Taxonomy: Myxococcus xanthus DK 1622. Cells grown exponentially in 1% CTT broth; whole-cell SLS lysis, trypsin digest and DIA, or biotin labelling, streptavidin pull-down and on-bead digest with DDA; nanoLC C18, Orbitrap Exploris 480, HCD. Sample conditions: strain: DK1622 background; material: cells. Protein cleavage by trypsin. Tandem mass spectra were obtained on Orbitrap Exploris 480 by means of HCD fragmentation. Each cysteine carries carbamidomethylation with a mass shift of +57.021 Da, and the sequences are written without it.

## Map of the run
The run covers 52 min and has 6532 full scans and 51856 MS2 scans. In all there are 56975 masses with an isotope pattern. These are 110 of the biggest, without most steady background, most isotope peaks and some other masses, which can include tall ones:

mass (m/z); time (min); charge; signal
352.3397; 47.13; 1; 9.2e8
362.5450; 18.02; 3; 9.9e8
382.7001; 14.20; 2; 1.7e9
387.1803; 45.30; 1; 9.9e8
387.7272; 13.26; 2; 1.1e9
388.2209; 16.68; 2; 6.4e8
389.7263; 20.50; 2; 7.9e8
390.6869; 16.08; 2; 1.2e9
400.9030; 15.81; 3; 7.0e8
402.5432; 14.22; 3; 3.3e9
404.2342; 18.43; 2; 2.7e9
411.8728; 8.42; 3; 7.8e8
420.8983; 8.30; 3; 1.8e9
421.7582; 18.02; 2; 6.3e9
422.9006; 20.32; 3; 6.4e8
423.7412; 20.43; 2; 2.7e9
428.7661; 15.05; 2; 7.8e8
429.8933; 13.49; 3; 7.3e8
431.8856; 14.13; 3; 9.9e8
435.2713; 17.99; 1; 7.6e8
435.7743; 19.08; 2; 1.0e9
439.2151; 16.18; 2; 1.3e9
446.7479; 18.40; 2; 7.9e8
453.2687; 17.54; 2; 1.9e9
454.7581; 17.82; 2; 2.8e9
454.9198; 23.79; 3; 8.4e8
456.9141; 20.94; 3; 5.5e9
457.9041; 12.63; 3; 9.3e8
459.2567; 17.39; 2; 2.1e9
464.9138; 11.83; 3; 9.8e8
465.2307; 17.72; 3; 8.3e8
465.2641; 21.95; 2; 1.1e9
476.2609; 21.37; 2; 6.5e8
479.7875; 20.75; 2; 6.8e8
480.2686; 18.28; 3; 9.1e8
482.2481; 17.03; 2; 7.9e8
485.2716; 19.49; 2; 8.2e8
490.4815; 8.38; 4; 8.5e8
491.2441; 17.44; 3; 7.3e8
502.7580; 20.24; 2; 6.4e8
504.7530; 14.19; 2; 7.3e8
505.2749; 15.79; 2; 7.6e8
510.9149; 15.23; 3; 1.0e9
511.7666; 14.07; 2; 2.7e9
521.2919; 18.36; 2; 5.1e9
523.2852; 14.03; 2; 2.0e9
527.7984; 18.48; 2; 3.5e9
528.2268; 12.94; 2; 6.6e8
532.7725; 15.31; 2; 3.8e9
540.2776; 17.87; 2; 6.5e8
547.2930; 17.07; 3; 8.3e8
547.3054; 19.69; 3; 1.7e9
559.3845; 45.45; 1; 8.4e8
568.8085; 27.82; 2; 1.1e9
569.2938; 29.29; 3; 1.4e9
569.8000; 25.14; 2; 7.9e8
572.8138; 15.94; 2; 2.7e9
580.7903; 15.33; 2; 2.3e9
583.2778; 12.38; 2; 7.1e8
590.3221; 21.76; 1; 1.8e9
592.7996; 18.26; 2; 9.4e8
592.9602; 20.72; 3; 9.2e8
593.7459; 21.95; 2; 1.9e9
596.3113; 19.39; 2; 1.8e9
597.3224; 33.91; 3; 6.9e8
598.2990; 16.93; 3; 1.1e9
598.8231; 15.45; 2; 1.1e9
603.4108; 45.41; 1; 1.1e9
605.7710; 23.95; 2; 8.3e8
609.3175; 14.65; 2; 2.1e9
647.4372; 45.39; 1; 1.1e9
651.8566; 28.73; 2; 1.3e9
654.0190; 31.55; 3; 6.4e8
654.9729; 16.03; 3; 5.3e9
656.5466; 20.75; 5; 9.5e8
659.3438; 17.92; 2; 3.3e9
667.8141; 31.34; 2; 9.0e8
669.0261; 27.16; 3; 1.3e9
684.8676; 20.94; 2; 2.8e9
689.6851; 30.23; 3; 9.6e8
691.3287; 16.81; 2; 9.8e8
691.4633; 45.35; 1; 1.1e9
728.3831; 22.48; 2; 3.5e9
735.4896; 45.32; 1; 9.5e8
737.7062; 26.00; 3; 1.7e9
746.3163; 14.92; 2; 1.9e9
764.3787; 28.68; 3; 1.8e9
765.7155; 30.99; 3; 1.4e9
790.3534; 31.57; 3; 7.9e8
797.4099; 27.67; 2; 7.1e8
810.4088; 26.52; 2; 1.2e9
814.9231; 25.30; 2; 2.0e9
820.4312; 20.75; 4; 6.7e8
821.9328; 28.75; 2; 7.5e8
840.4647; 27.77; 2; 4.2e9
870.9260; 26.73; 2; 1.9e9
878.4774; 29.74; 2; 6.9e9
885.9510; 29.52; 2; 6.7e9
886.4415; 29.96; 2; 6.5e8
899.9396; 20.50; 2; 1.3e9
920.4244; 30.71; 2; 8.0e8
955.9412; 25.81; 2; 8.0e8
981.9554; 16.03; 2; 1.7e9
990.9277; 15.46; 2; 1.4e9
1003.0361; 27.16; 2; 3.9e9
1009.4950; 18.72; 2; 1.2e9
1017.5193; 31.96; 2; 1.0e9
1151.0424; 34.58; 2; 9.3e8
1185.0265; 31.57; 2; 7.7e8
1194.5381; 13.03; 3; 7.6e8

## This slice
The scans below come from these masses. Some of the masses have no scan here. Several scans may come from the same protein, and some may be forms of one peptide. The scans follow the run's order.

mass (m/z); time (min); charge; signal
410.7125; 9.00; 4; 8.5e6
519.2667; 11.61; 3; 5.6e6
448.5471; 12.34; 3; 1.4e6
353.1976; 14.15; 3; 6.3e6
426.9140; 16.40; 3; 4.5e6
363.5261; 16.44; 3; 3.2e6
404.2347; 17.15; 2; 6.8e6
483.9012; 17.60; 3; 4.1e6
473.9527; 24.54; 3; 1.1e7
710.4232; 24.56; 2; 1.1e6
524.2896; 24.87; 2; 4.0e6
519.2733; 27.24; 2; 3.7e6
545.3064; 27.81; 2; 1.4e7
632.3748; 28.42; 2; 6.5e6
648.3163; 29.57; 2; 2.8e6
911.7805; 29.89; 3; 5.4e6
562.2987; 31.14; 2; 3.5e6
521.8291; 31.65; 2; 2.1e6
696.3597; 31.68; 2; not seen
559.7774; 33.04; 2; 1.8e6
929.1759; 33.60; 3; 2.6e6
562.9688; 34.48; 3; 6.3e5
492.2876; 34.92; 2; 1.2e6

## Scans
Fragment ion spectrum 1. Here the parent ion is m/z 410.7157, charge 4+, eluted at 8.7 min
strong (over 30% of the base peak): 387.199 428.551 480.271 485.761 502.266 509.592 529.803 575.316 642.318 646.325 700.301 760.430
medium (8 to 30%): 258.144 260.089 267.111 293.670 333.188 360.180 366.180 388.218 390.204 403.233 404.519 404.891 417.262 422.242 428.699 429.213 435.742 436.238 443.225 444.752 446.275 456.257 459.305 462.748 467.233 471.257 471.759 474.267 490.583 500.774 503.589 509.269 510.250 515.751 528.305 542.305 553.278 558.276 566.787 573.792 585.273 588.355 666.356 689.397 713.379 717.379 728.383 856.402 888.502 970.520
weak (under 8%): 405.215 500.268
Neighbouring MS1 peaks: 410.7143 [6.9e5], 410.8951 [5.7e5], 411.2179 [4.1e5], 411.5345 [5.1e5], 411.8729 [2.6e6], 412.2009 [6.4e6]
Peak assignments:
333.188 → y3
446.275 → y4
575.316 → y5
509.269 → y9^2+
573.792 → y10^2+
642.318 → y11^2+
428.551 → y11^3+
490.583 → y13^3+
509.592 → y14^3+
258.144 → b3
471.759 → y8-H2O^2+
500.268 → y9-H2O^2+
366.180 → internal-VHE
443.225 → internal-GQEK
500.774 → y9-H2O^2+ M+1
Matches: {"LGSVHEGQEKEISAR": "99%"}
Protein: Uncharacterized protein (MXAN_1359, Q1DCK7)

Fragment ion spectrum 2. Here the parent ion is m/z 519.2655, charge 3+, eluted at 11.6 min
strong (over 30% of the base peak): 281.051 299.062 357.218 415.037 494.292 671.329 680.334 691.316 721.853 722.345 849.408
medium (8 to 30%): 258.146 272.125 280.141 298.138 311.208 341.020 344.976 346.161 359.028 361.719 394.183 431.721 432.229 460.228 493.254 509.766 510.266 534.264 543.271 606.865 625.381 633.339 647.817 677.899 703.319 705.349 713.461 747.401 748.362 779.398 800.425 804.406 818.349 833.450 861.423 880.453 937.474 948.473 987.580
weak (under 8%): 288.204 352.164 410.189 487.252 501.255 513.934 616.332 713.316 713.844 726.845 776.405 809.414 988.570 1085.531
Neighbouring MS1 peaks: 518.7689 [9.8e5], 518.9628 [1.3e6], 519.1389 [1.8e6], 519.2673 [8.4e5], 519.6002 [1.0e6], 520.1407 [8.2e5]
Peak assignments:
534.264 → y5
633.339 → y6
748.362 → y7
849.408 → y8
948.473 → y9
1085.531 → y10
543.271 → y10^2+
671.329 → y14^2+
721.853 → y15^2+
647.817 → b14^2+
280.141 → internal-AAH
Matches: {"LTGGAAHVTDVSNASR": "99%"}
Protein: Glycerol kinase (glpK, Q1CXI5)
Looks chimeric with: AEAAPKPPAPPKPQR, 3+, precursor 518.96. Ions: b3 272.125, y5 625.381, b9 833.450, y9 987.580

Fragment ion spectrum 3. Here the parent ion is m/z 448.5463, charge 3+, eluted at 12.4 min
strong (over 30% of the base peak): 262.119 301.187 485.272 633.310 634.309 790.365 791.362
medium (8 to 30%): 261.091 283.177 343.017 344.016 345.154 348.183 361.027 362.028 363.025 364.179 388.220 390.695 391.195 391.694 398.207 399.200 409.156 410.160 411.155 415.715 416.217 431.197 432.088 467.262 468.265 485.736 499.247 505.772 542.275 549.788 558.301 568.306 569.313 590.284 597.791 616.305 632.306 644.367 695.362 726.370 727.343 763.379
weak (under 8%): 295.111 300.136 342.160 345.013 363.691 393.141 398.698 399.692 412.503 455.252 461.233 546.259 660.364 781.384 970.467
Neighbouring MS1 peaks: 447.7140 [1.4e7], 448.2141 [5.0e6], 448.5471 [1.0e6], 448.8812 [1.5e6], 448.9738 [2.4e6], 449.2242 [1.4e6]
Peak assignments:
461.233 → y4
590.284 → y5
727.343 → y6
364.179 → y6^2+
970.467 → y9
485.736 → y9^2+
542.275 → y10^2+
261.091 → b2
431.197 → b4
597.791 → y11-H2O^2+
Matches: {"MELGSVHEGQEK": "90%"}
Protein: Uncharacterized protein (MXAN_1359, Q1DCK7)
Looks chimeric with: NFM(+15.99)PSPGK, 2+, precursor 447.21. Ions: b2 262.119, y3 301.187, y4 388.220, b3 409.156, y5 485.272, y6 632.306

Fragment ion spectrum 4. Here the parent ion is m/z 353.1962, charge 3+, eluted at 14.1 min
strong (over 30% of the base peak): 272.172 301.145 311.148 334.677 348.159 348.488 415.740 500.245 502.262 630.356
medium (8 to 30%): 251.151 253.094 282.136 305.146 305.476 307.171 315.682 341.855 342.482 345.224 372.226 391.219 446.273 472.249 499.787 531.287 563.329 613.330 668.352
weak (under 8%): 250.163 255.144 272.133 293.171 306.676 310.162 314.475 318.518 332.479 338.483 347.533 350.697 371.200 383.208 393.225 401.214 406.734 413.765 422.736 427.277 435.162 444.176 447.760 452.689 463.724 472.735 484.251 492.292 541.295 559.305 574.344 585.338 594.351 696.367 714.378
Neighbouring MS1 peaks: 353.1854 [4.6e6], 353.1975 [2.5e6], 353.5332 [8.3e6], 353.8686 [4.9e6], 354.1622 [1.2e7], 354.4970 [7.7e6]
Peak assignments:
345.224 → y3
531.287 → y5
668.352 → y6
334.677 → y6^2+
391.219 → y7^2+
447.760 → y8^2+
372.226 → b3-H2O
255.144 → b4-H2O^2+
Matches: {"YIIHDAVAR": "95%"}
Protein: Stress response protein (MXAN_5827, Q1D059)

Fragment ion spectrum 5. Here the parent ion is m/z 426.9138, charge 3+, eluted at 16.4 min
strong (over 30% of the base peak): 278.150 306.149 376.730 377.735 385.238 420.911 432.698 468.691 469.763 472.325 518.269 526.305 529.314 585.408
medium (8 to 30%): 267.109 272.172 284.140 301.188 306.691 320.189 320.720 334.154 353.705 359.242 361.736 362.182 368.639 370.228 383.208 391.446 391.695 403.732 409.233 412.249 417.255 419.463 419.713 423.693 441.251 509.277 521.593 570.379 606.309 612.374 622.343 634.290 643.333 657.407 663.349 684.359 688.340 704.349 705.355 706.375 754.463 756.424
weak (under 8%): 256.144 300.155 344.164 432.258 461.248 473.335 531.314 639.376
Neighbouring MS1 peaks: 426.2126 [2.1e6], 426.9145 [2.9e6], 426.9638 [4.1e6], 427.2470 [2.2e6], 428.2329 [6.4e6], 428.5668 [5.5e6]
Peak assignments:
272.172 → y2
320.189 → y5^2+
376.730 → y6^2+
441.251 → y7^2+
469.763 → y8^2+
526.305 → y9^2+
622.343 → y5-NH3
461.248 → y8-NH3^2+
509.277 → b5-H2O
420.911 → precursor-H2O^3+
300.155 → internal-LGE
Matches: {"QVLGELPNRPR": "99%"}
Protein: Methyltransferase type 12 (MXAN_6004, Q1CZN4)

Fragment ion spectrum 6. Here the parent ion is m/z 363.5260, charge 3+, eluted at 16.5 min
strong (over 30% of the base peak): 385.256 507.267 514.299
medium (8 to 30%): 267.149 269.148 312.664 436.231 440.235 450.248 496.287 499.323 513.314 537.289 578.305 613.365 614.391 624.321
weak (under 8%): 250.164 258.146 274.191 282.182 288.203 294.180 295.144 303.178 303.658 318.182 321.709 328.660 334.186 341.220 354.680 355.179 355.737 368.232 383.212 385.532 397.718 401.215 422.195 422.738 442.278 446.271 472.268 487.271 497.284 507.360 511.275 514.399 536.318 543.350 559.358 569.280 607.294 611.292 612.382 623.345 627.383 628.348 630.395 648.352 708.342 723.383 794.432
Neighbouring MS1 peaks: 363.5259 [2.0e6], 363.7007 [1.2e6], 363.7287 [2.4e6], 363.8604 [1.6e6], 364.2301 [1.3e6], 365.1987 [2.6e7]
Peak assignments:
383.212 → y3
440.235 → y4
537.289 → y5
269.148 → y5^2+
624.321 → y6
312.664 → y6^2+
723.383 → y7
794.432 → y8
397.718 → y8^2+
295.144 → b2
607.294 → y6-NH3
303.658 → y6-H2O^2+
267.149 → a2
258.146 → internal-AVS
318.182 → internal-FAV
Matches: {"FFAVSPGHAR": "99%"}
Protein: Acetyltransferase, GNAT family (MXAN_1079, Q1DDD4)

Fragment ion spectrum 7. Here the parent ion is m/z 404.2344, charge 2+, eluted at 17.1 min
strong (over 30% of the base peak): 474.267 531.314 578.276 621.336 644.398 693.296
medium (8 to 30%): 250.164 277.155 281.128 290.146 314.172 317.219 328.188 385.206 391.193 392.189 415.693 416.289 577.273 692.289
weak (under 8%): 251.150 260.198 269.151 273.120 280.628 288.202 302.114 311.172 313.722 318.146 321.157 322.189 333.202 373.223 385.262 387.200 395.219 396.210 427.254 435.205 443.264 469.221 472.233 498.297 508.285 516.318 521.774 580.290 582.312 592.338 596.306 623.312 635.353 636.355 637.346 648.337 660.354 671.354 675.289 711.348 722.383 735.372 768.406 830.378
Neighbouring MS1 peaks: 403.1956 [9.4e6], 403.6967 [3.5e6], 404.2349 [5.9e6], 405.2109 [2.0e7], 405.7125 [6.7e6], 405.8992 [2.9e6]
Peak assignments:
317.219 → y3
416.289 → y4
531.314 → y5
644.398 → y6
277.155 → b2
314.172 → internal-DVV
328.188 → internal-LDV
385.206 → internal-DVVA
427.254 → internal-LDVV
Matches: {"YLDVVAK": "95%"}
Protein: Urocanate hydratase (hutU, Q1D4A7)

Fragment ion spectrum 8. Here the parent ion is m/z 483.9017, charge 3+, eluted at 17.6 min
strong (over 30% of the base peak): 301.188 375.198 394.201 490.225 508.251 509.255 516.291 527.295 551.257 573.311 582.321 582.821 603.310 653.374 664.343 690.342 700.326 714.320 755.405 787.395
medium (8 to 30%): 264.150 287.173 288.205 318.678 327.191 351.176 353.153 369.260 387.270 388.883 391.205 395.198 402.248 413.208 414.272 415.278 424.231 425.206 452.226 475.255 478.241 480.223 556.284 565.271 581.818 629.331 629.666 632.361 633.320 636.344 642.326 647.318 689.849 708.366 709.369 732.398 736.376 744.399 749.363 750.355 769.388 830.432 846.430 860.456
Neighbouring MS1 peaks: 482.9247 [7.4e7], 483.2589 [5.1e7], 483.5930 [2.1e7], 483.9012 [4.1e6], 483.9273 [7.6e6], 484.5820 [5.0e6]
Peak assignments:
288.205 → y2
402.248 → y3
516.291 → y4
573.311 → y5
736.376 → y6
353.153 → b4
452.226 → b5
714.320 → b7
556.284 → y5-NH3
424.231 → a5
Matches: {"AGSHVFDYGNNLR": "99%"}
Protein: Urocanate hydratase (hutU, Q1D4A7)

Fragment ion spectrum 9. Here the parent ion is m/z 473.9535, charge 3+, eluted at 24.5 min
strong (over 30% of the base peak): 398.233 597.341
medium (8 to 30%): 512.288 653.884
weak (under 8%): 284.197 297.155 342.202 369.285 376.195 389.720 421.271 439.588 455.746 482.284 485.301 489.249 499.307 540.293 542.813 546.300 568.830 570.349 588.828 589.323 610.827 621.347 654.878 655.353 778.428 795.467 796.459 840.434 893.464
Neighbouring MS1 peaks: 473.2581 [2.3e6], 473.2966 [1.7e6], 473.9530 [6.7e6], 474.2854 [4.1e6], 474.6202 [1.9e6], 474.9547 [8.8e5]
Peak assignments:
499.307 → y4
570.349 → y5
398.233 → y7^2+
455.746 → y8^2+
512.288 → y9^2+
568.830 → y10^2+
597.341 → y11^2+
653.884 → y12^2+
284.197 → b3
482.284 → y4-NH3
778.428 → y7-NH3
389.720 → y7-NH3^2+
893.464 → y8-NH3
588.828 → y11-NH3^2+
297.155 → internal-PQA
342.202 → internal-LID
621.347 → internal-PQAPAR
Matches: {"LLGLIDPQAPARR": "99%"}
Protein: Acetyltransferase, GNAT family (MXAN_1079, Q1DDD4)

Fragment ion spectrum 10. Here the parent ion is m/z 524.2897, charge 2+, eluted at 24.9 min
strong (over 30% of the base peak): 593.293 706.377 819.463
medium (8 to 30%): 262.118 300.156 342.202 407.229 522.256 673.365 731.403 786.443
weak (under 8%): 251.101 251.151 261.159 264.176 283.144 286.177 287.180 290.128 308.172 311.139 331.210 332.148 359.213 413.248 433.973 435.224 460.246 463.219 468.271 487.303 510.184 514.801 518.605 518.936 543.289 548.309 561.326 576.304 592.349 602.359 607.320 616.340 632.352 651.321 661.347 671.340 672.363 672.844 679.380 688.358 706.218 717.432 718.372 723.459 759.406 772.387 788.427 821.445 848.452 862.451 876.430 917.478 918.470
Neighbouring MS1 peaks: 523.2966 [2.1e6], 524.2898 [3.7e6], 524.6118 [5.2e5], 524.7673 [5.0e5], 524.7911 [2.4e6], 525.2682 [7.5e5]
Peak assignments:
407.229 → y3
522.256 → y4
593.293 → y5
706.377 → y6
819.463 → y7
342.202 → b3
300.156 → internal-LAD
463.219 → internal-LADY
Matches: {"DIILADYPK": "99%"}
Protein: Stress response protein (MXAN_5827, Q1D059)

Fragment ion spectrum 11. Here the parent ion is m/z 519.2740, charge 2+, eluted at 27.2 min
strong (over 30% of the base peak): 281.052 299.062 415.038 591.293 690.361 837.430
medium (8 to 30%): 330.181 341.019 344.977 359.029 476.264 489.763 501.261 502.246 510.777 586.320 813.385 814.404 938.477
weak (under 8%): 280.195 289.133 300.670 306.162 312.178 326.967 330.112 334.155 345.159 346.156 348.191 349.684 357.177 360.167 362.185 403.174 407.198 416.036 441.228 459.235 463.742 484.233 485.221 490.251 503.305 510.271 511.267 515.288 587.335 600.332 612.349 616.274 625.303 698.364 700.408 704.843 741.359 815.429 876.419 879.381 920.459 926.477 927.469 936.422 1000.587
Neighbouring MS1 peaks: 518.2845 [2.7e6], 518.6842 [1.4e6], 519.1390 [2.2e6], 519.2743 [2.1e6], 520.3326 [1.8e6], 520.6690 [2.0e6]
Peak assignments:
306.162 → y2
476.264 → y4
591.293 → y5
690.361 → y6
837.430 → y7
938.477 → y8
348.191 → b3
289.133 → y2-NH3
459.235 → y4-NH3
920.459 → y8-H2O
330.181 → b3-H2O
510.271 → precursor-H2O^2+
Matches: {"VTFVDGLMR": "99%"}
Protein: Uncharacterized protein (MXAN_1359, Q1DCK7)

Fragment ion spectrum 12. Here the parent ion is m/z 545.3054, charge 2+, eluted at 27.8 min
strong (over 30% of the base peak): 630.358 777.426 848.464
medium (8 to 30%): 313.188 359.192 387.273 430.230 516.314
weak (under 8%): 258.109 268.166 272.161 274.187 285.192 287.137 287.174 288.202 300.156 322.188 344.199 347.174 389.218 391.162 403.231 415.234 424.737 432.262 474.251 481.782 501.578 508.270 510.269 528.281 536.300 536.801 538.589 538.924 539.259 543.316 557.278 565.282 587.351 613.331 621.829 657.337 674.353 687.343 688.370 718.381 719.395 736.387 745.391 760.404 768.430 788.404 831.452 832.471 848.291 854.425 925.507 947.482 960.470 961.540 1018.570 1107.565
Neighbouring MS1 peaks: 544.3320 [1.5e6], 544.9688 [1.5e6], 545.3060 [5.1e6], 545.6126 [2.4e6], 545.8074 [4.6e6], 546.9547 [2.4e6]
Peak assignments:
274.187 → y2
387.273 → y3
516.314 → y4
630.358 → y5
777.426 → y6
389.218 → y6^2+
848.464 → y7
424.737 → y7^2+
961.540 → y8
1018.570 → y9
313.188 → b4
613.331 → y5-NH3
760.404 → y6-NH3
557.278 → b6-NH3
285.192 → a4
536.300 → precursor-H2O^2+
391.162 → internal-FNE
536.801 → precursor-H2O^2+ M+1
Matches: {"AGLAFNELVR": "99%"}
Protein: Urocanate hydratase (hutU, Q1D4A7)
Looks chimeric with: GQATGLFSQAMIAPDK, 3+, precursor 545.61. Ions: y3 359.192, y4 430.230, b6 528.281, y5 543.316, y6 674.353, y7 745.391

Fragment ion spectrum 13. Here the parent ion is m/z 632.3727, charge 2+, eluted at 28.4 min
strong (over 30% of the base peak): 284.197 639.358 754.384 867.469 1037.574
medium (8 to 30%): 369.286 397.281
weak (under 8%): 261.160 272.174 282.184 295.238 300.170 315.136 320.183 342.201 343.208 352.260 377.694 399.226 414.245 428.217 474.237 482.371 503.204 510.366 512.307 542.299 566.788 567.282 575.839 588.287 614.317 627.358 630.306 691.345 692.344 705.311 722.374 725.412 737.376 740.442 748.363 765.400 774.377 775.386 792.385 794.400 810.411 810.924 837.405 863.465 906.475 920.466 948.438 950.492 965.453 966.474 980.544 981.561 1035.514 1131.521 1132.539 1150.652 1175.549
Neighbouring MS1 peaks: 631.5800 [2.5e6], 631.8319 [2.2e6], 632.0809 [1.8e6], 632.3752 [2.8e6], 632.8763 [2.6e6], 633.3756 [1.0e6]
Relative to scan 9, this peptide measures about 156.11 Da lighter. Recurring here: that scan's b3. Moved by the same mass, divided by the ion's charge: scan 9's y4 to 343.208 (y3 here), y5 to 414.245 (y4 here), y7^2+ to 320.183 (y6^2+ here), y8^2+ to 377.694 (y7^2+ here), y12^2+ to 575.839 (y11^2+ here).
Peak assignments:
343.208 → y3
414.245 → y4
542.299 → y5
639.358 → y6
320.183 → y6^2+
754.384 → y7
377.694 → y7^2+
867.469 → y8
980.544 → y9
1037.574 → y10
1150.652 → y11
575.839 → y11^2+
284.197 → b3
397.281 → b4
510.366 → b5
369.286 → a4
482.371 → a5
342.201 → internal-LID
399.226 → internal-GLID
Matches: {"LLGLIDPQAPAR": "99%"}
Protein: Acetyltransferase, GNAT family (MXAN_1079, Q1DDD4)

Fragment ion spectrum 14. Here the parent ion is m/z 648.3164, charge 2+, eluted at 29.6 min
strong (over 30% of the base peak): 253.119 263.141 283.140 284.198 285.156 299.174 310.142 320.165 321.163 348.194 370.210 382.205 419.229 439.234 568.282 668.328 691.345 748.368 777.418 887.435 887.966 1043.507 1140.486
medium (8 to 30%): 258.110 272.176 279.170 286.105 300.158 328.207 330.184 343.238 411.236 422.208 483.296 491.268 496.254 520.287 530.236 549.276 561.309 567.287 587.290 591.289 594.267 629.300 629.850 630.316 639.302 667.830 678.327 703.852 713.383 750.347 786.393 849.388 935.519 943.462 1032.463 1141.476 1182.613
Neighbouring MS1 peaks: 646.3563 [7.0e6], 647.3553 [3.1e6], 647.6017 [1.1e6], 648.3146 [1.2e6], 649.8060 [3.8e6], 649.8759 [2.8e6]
Peak assignments:
253.119 → y2
310.142 → y3
691.345 → y7
748.368 → y8
348.194 → b3
419.229 → b4
887.435 → b9
330.184 → b3-H2O
587.290 → b6-H2O
258.110 → internal-AEG
283.140 → internal-GPQ
285.156 → internal-QGV
439.234 → internal-PQGVG
Matches: {"SLFAEGPQGVGAY": "99%"}
Protein: Acetyltransferase, GNAT family (MXAN_1079, Q1DDD4)

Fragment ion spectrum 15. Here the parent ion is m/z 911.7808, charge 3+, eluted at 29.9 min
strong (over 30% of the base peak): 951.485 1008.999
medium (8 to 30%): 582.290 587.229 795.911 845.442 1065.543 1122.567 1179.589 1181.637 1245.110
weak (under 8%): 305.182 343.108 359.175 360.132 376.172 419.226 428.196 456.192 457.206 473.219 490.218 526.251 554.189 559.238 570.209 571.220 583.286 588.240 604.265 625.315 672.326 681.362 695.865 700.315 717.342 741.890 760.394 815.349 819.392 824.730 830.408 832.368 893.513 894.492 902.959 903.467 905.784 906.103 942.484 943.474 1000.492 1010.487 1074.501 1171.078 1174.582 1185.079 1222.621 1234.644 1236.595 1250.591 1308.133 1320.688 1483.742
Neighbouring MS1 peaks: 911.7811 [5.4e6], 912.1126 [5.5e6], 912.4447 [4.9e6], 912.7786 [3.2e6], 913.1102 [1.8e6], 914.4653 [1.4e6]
Peak assignments:
305.182 → y3
419.226 → y5
582.290 → y6
681.362 → y7
893.513 → y9
1234.644 → y12
695.865 → y13^2+
760.394 → y14^2+
795.911 → y15^2+
845.442 → y16^2+
902.959 → y17^2+
951.485 → y18^2+
1008.999 → y19^2+
1065.543 → y20^2+
1122.567 → y21^2+
1179.589 → y22^2+
1245.110 → y23^2+
830.408 → y23^3+
376.172 → b3
490.218 → b4
604.265 → b5
717.342 → b6
832.368 → b7
942.484 → y18-H2O^2+
1000.492 → y19-NH3^2+
1171.078 → y22-NH3^2+
1236.595 → y23-NH3^2+
587.229 → b5-NH3
700.315 → b6-NH3
815.349 → b7-NH3
905.784 → precursor-H2O^3+
906.103 → precursor-NH3^3+
359.175 → internal-LMN
360.132 → internal-MNN
457.206 → internal-NNLD
473.219 → internal-LMNN
903.467 → y17^2+ M+1
Matches: {"MLMNNLDPDVAERPEDLVVYGGTGK": "99%"}
Protein: Urocanate hydratase (hutU, Q1D4A7)

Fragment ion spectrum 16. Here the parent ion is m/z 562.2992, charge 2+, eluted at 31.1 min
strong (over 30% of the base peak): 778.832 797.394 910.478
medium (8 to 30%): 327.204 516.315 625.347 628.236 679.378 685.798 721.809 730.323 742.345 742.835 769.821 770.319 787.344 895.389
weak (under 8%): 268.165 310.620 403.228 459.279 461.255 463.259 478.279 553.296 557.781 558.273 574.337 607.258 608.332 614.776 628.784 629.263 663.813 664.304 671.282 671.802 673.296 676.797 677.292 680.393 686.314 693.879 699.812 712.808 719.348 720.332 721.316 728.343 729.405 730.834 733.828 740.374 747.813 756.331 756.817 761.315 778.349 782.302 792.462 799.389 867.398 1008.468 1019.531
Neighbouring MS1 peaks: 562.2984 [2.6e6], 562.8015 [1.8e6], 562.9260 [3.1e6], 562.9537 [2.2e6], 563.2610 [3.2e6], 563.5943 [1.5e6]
Peak assignments:
478.279 → y4
625.347 → y5
740.374 → y6
797.394 → y7
910.478 → y8
327.204 → b3
461.255 → y4-NH3
686.314 → b7-NH3
553.296 → precursor-H2O^2+
Matches: {"NVLGDFGFVR": "99%"}
Protein: Acetyltransferase, GNAT family (MXAN_1079, Q1DDD4)

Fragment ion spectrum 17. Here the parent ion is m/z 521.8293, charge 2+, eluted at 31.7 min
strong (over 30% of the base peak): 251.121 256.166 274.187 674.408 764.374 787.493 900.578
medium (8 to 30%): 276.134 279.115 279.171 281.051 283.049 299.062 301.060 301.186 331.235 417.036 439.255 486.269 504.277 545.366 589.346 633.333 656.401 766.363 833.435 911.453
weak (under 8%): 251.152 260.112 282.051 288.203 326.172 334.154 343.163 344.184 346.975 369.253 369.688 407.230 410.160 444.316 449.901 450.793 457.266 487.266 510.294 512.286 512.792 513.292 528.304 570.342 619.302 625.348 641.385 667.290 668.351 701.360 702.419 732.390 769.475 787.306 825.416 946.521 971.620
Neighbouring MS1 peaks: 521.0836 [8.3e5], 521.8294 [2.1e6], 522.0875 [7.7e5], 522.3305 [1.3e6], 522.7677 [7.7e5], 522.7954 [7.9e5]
Peak assignments:
331.235 → y3
444.316 → y4
545.366 → y5
674.408 → y6
787.493 → y7
900.578 → y8
450.793 → y8^2+
971.620 → y9
256.166 → b3
369.253 → b4
656.401 → y6-H2O
769.475 → y7-H2O
326.172 → internal-LET-H2O
344.184 → internal-LET
457.266 → internal-LLET
Matches: {"AALLETILAK": "99%"}
Protein: Methyltransferase type 12 (MXAN_6004, Q1CZN4)

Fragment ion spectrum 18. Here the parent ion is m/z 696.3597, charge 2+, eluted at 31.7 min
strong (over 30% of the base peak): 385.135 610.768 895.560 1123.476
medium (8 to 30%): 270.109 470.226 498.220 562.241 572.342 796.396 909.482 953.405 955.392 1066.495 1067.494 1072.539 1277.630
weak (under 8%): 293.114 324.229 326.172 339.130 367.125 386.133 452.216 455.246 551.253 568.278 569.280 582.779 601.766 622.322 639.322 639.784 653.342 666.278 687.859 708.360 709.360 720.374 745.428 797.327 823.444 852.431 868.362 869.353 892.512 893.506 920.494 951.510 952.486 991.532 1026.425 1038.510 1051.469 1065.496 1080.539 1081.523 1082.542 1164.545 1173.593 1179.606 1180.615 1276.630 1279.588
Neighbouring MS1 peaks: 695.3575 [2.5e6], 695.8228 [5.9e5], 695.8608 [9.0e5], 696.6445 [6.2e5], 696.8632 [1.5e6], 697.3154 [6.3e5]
Peak assignments: no assignments
Matches: no confident match

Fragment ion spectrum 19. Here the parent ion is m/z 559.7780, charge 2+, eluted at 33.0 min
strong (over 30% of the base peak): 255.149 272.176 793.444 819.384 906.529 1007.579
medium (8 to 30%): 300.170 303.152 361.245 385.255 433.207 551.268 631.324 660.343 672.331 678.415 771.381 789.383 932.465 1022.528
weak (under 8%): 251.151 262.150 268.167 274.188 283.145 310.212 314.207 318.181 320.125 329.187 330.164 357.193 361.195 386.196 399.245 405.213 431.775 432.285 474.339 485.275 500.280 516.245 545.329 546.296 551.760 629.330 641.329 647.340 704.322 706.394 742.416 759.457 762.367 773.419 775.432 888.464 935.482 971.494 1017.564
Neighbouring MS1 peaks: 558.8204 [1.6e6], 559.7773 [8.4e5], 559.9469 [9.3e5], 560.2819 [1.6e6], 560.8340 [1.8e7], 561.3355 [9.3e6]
Peak assignments:
272.176 → y2
385.255 → y3
500.280 → y4
631.324 → y5
762.367 → y6
819.384 → y7
932.465 → y8
300.170 → b2
357.193 → b3
255.149 → y2-NH3
551.268 → precursor-NH3^2+
Matches: {"WLGMMDLRP": "99%"}
Protein: Acetyltransferase, GNAT family (MXAN_1079, Q1DDD4)

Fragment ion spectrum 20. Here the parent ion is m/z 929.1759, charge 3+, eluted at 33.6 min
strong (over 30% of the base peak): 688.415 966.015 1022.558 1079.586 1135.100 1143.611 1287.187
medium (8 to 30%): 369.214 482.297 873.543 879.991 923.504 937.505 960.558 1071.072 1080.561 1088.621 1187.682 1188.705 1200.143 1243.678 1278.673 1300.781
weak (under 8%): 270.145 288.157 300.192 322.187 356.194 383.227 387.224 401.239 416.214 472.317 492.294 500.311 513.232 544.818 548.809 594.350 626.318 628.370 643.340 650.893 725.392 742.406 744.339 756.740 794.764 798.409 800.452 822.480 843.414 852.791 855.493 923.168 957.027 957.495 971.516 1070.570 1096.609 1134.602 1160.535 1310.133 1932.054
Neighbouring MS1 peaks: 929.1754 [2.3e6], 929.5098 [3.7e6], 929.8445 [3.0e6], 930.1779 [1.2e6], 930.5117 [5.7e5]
Peak assignments:
322.187 → y2
492.294 → y4
688.415 → y6
873.543 → y8
960.558 → y9
1088.621 → y10
544.818 → y10^2+
1187.682 → y11
594.350 → y11^2+
1300.781 → y12
650.893 → y12^2+
822.480 → y15^2+
879.991 → y16^2+
937.505 → y17^2+
966.015 → y18^2+
1022.558 → y19^2+
1079.586 → y20^2+
1143.611 → y21^2+
1200.143 → y22^2+
1243.678 → y23^2+
1287.187 → y24^2+
300.192 → b3
387.224 → b4
500.311 → b5
628.370 → b6
742.406 → b7
855.493 → b8
957.495 → y18-NH3^2+
1070.570 → y20-H2O^2+
1071.072 → y20-NH3^2+
1134.602 → y21-H2O^2+
1135.100 → y21-NH3^2+
1278.673 → y24-NH3^2+
369.214 → b4-H2O
482.297 → b5-H2O
725.392 → b7-NH3
472.317 → a5
923.168 → precursor-H2O^3+
923.504 → precursor-NH3^3+
270.145 → internal-SSL-H2O
288.157 → internal-SSL
356.194 → internal-LQN
416.214 → internal-SSLQ
Matches: {"IVSSLQNLGDDETLLVQSGKPVGIFR": "99%"}
Protein: Urocanate hydratase (hutU, Q1D4A7)

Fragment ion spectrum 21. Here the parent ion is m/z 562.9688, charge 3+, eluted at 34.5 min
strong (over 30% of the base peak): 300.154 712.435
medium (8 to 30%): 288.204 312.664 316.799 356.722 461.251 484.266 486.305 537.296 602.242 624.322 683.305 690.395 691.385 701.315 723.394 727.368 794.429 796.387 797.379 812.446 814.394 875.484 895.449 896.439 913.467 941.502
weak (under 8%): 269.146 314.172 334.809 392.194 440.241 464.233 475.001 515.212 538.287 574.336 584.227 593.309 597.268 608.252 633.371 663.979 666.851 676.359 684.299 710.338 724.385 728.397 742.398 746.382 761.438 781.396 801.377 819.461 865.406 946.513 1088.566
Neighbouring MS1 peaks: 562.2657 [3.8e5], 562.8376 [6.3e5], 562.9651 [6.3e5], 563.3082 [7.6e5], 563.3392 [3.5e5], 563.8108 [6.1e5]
Compared with scan 6, this peptide measures about 598.33 Da heavier. Shared peaks include scan 6's y4, y5, y5^2+, y6, y6^2+, y7 and y8.
Peak assignments:
440.241 → y4
537.296 → y5
269.146 → y5^2+
624.322 → y6
312.664 → y6^2+
723.394 → y7
794.429 → y8
941.502 → y9
1088.566 → y10
593.309 → y11^2+
666.851 → y12^2+
746.382 → b7
Matches: {"GPSLFPFFAVSPGHAR": "90%"}
Protein: Acetyltransferase, GNAT family (MXAN_1079, Q1DDD4)

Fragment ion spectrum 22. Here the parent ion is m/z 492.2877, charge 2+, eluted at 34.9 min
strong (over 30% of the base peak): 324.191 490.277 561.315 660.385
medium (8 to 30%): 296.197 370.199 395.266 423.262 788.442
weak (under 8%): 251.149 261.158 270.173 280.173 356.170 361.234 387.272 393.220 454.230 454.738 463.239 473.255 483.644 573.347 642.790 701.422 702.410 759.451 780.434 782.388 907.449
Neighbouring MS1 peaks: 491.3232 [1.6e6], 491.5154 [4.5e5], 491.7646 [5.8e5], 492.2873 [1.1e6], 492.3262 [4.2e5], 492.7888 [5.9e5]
Peak assignments:
393.220 → y3
490.277 → y4
561.315 → y5
660.385 → y6
759.451 → y7
324.191 → b3
423.262 → b4
473.255 → y4-NH3
573.347 → b6-H2O
296.197 → a3
395.266 → a4
Matches: {"(-17.03)-QLVVAPFAR": "99%"}
Protein: Acetyltransferase, GNAT family (MXAN_1079, Q1DDD4)

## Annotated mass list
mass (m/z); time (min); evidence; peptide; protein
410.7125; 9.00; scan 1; LGSVHEGQEKEISAR; Uncharacterized protein (Q1DCK7)
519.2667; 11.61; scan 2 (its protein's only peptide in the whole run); LTGGAAHVTDVSNASR; glpK (rests on one peptide)
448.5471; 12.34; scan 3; MELGSVHEGQEK; Uncharacterized protein (Q1DCK7)
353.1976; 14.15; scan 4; YIIHDAVAR; Stress response protein (Q1D059)
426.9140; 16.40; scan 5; QVLGELPNRPR; Methyltransferase type 12 (Q1CZN4)
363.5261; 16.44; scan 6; FFAVSPGHAR; Acetyltransferase, GNAT family (Q1DDD4)
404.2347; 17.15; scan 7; YLDVVAK; hutU
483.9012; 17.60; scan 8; AGSHVFDYGNNLR; hutU
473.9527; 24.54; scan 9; LLGLIDPQAPARR; Acetyltransferase, GNAT family (Q1DDD4)
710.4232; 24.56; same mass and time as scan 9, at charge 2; LLGLIDPQAPARR; Acetyltransferase, GNAT family (Q1DDD4)
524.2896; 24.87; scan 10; DIILADYPK; Stress response protein (Q1D059)
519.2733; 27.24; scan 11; VTFVDGLMR; Uncharacterized protein (Q1DCK7)
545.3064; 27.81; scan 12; AGLAFNELVR; hutU
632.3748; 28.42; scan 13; LLGLIDPQAPAR; Acetyltransferase, GNAT family (Q1DDD4)
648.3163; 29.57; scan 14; SLFAEGPQGVGAY; Acetyltransferase, GNAT family (Q1DDD4)
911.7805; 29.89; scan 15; MLMNNLDPDVAERPEDLVVYGGTGK; hutU
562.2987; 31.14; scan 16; NVLGDFGFVR; Acetyltransferase, GNAT family (Q1DDD4)
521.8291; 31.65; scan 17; AALLETILAK; Methyltransferase type 12 (Q1CZN4)
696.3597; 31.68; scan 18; no label; -
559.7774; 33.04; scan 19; WLGMMDLRP; Acetyltransferase, GNAT family (Q1DDD4)
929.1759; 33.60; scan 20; IVSSLQNLGDDETLLVQSGKPVGIFR; hutU
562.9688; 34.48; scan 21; GPSLFPFFAVSPGHAR; Acetyltransferase, GNAT family (Q1DDD4)
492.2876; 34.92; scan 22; (-17.03)-QLVVAPFAR; Acetyltransferase, GNAT family (Q1DDD4)

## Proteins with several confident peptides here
- Scans 1, 3 and 11: 3 peptides of Uncharacterized protein (MXAN_1359, Q1DCK7). These scans cover residues 135-151 and 291-299 of its 340 residues.
- Scans 4 and 10: 2 peptides of Stress response protein (MXAN_5827, Q1D059). These scans cover residues 236-244 and 271-279 of its 369 residues.
- Scans 5 and 17: 2 peptides of Methyltransferase type 12 (MXAN_6004, Q1CZN4). These scans cover residues 90-100 and 191-200 of its 406 residues.
- Scans 6, 9, 13, 14, 16, 19, 21 and 22: 8 peptides of Acetyltransferase, GNAT family (MXAN_1079, Q1DDD4). These scans cover residues 48-60, 64-82 and 187-224 of its 278 residues.
- Scans 7, 8, 12, 15 and 20: 5 peptides of Urocanate hydratase (hutU, Q1D4A7). These scans cover residues 26-50, 61-86, 205-211, 310-322 and 415-424 of its 551 residues.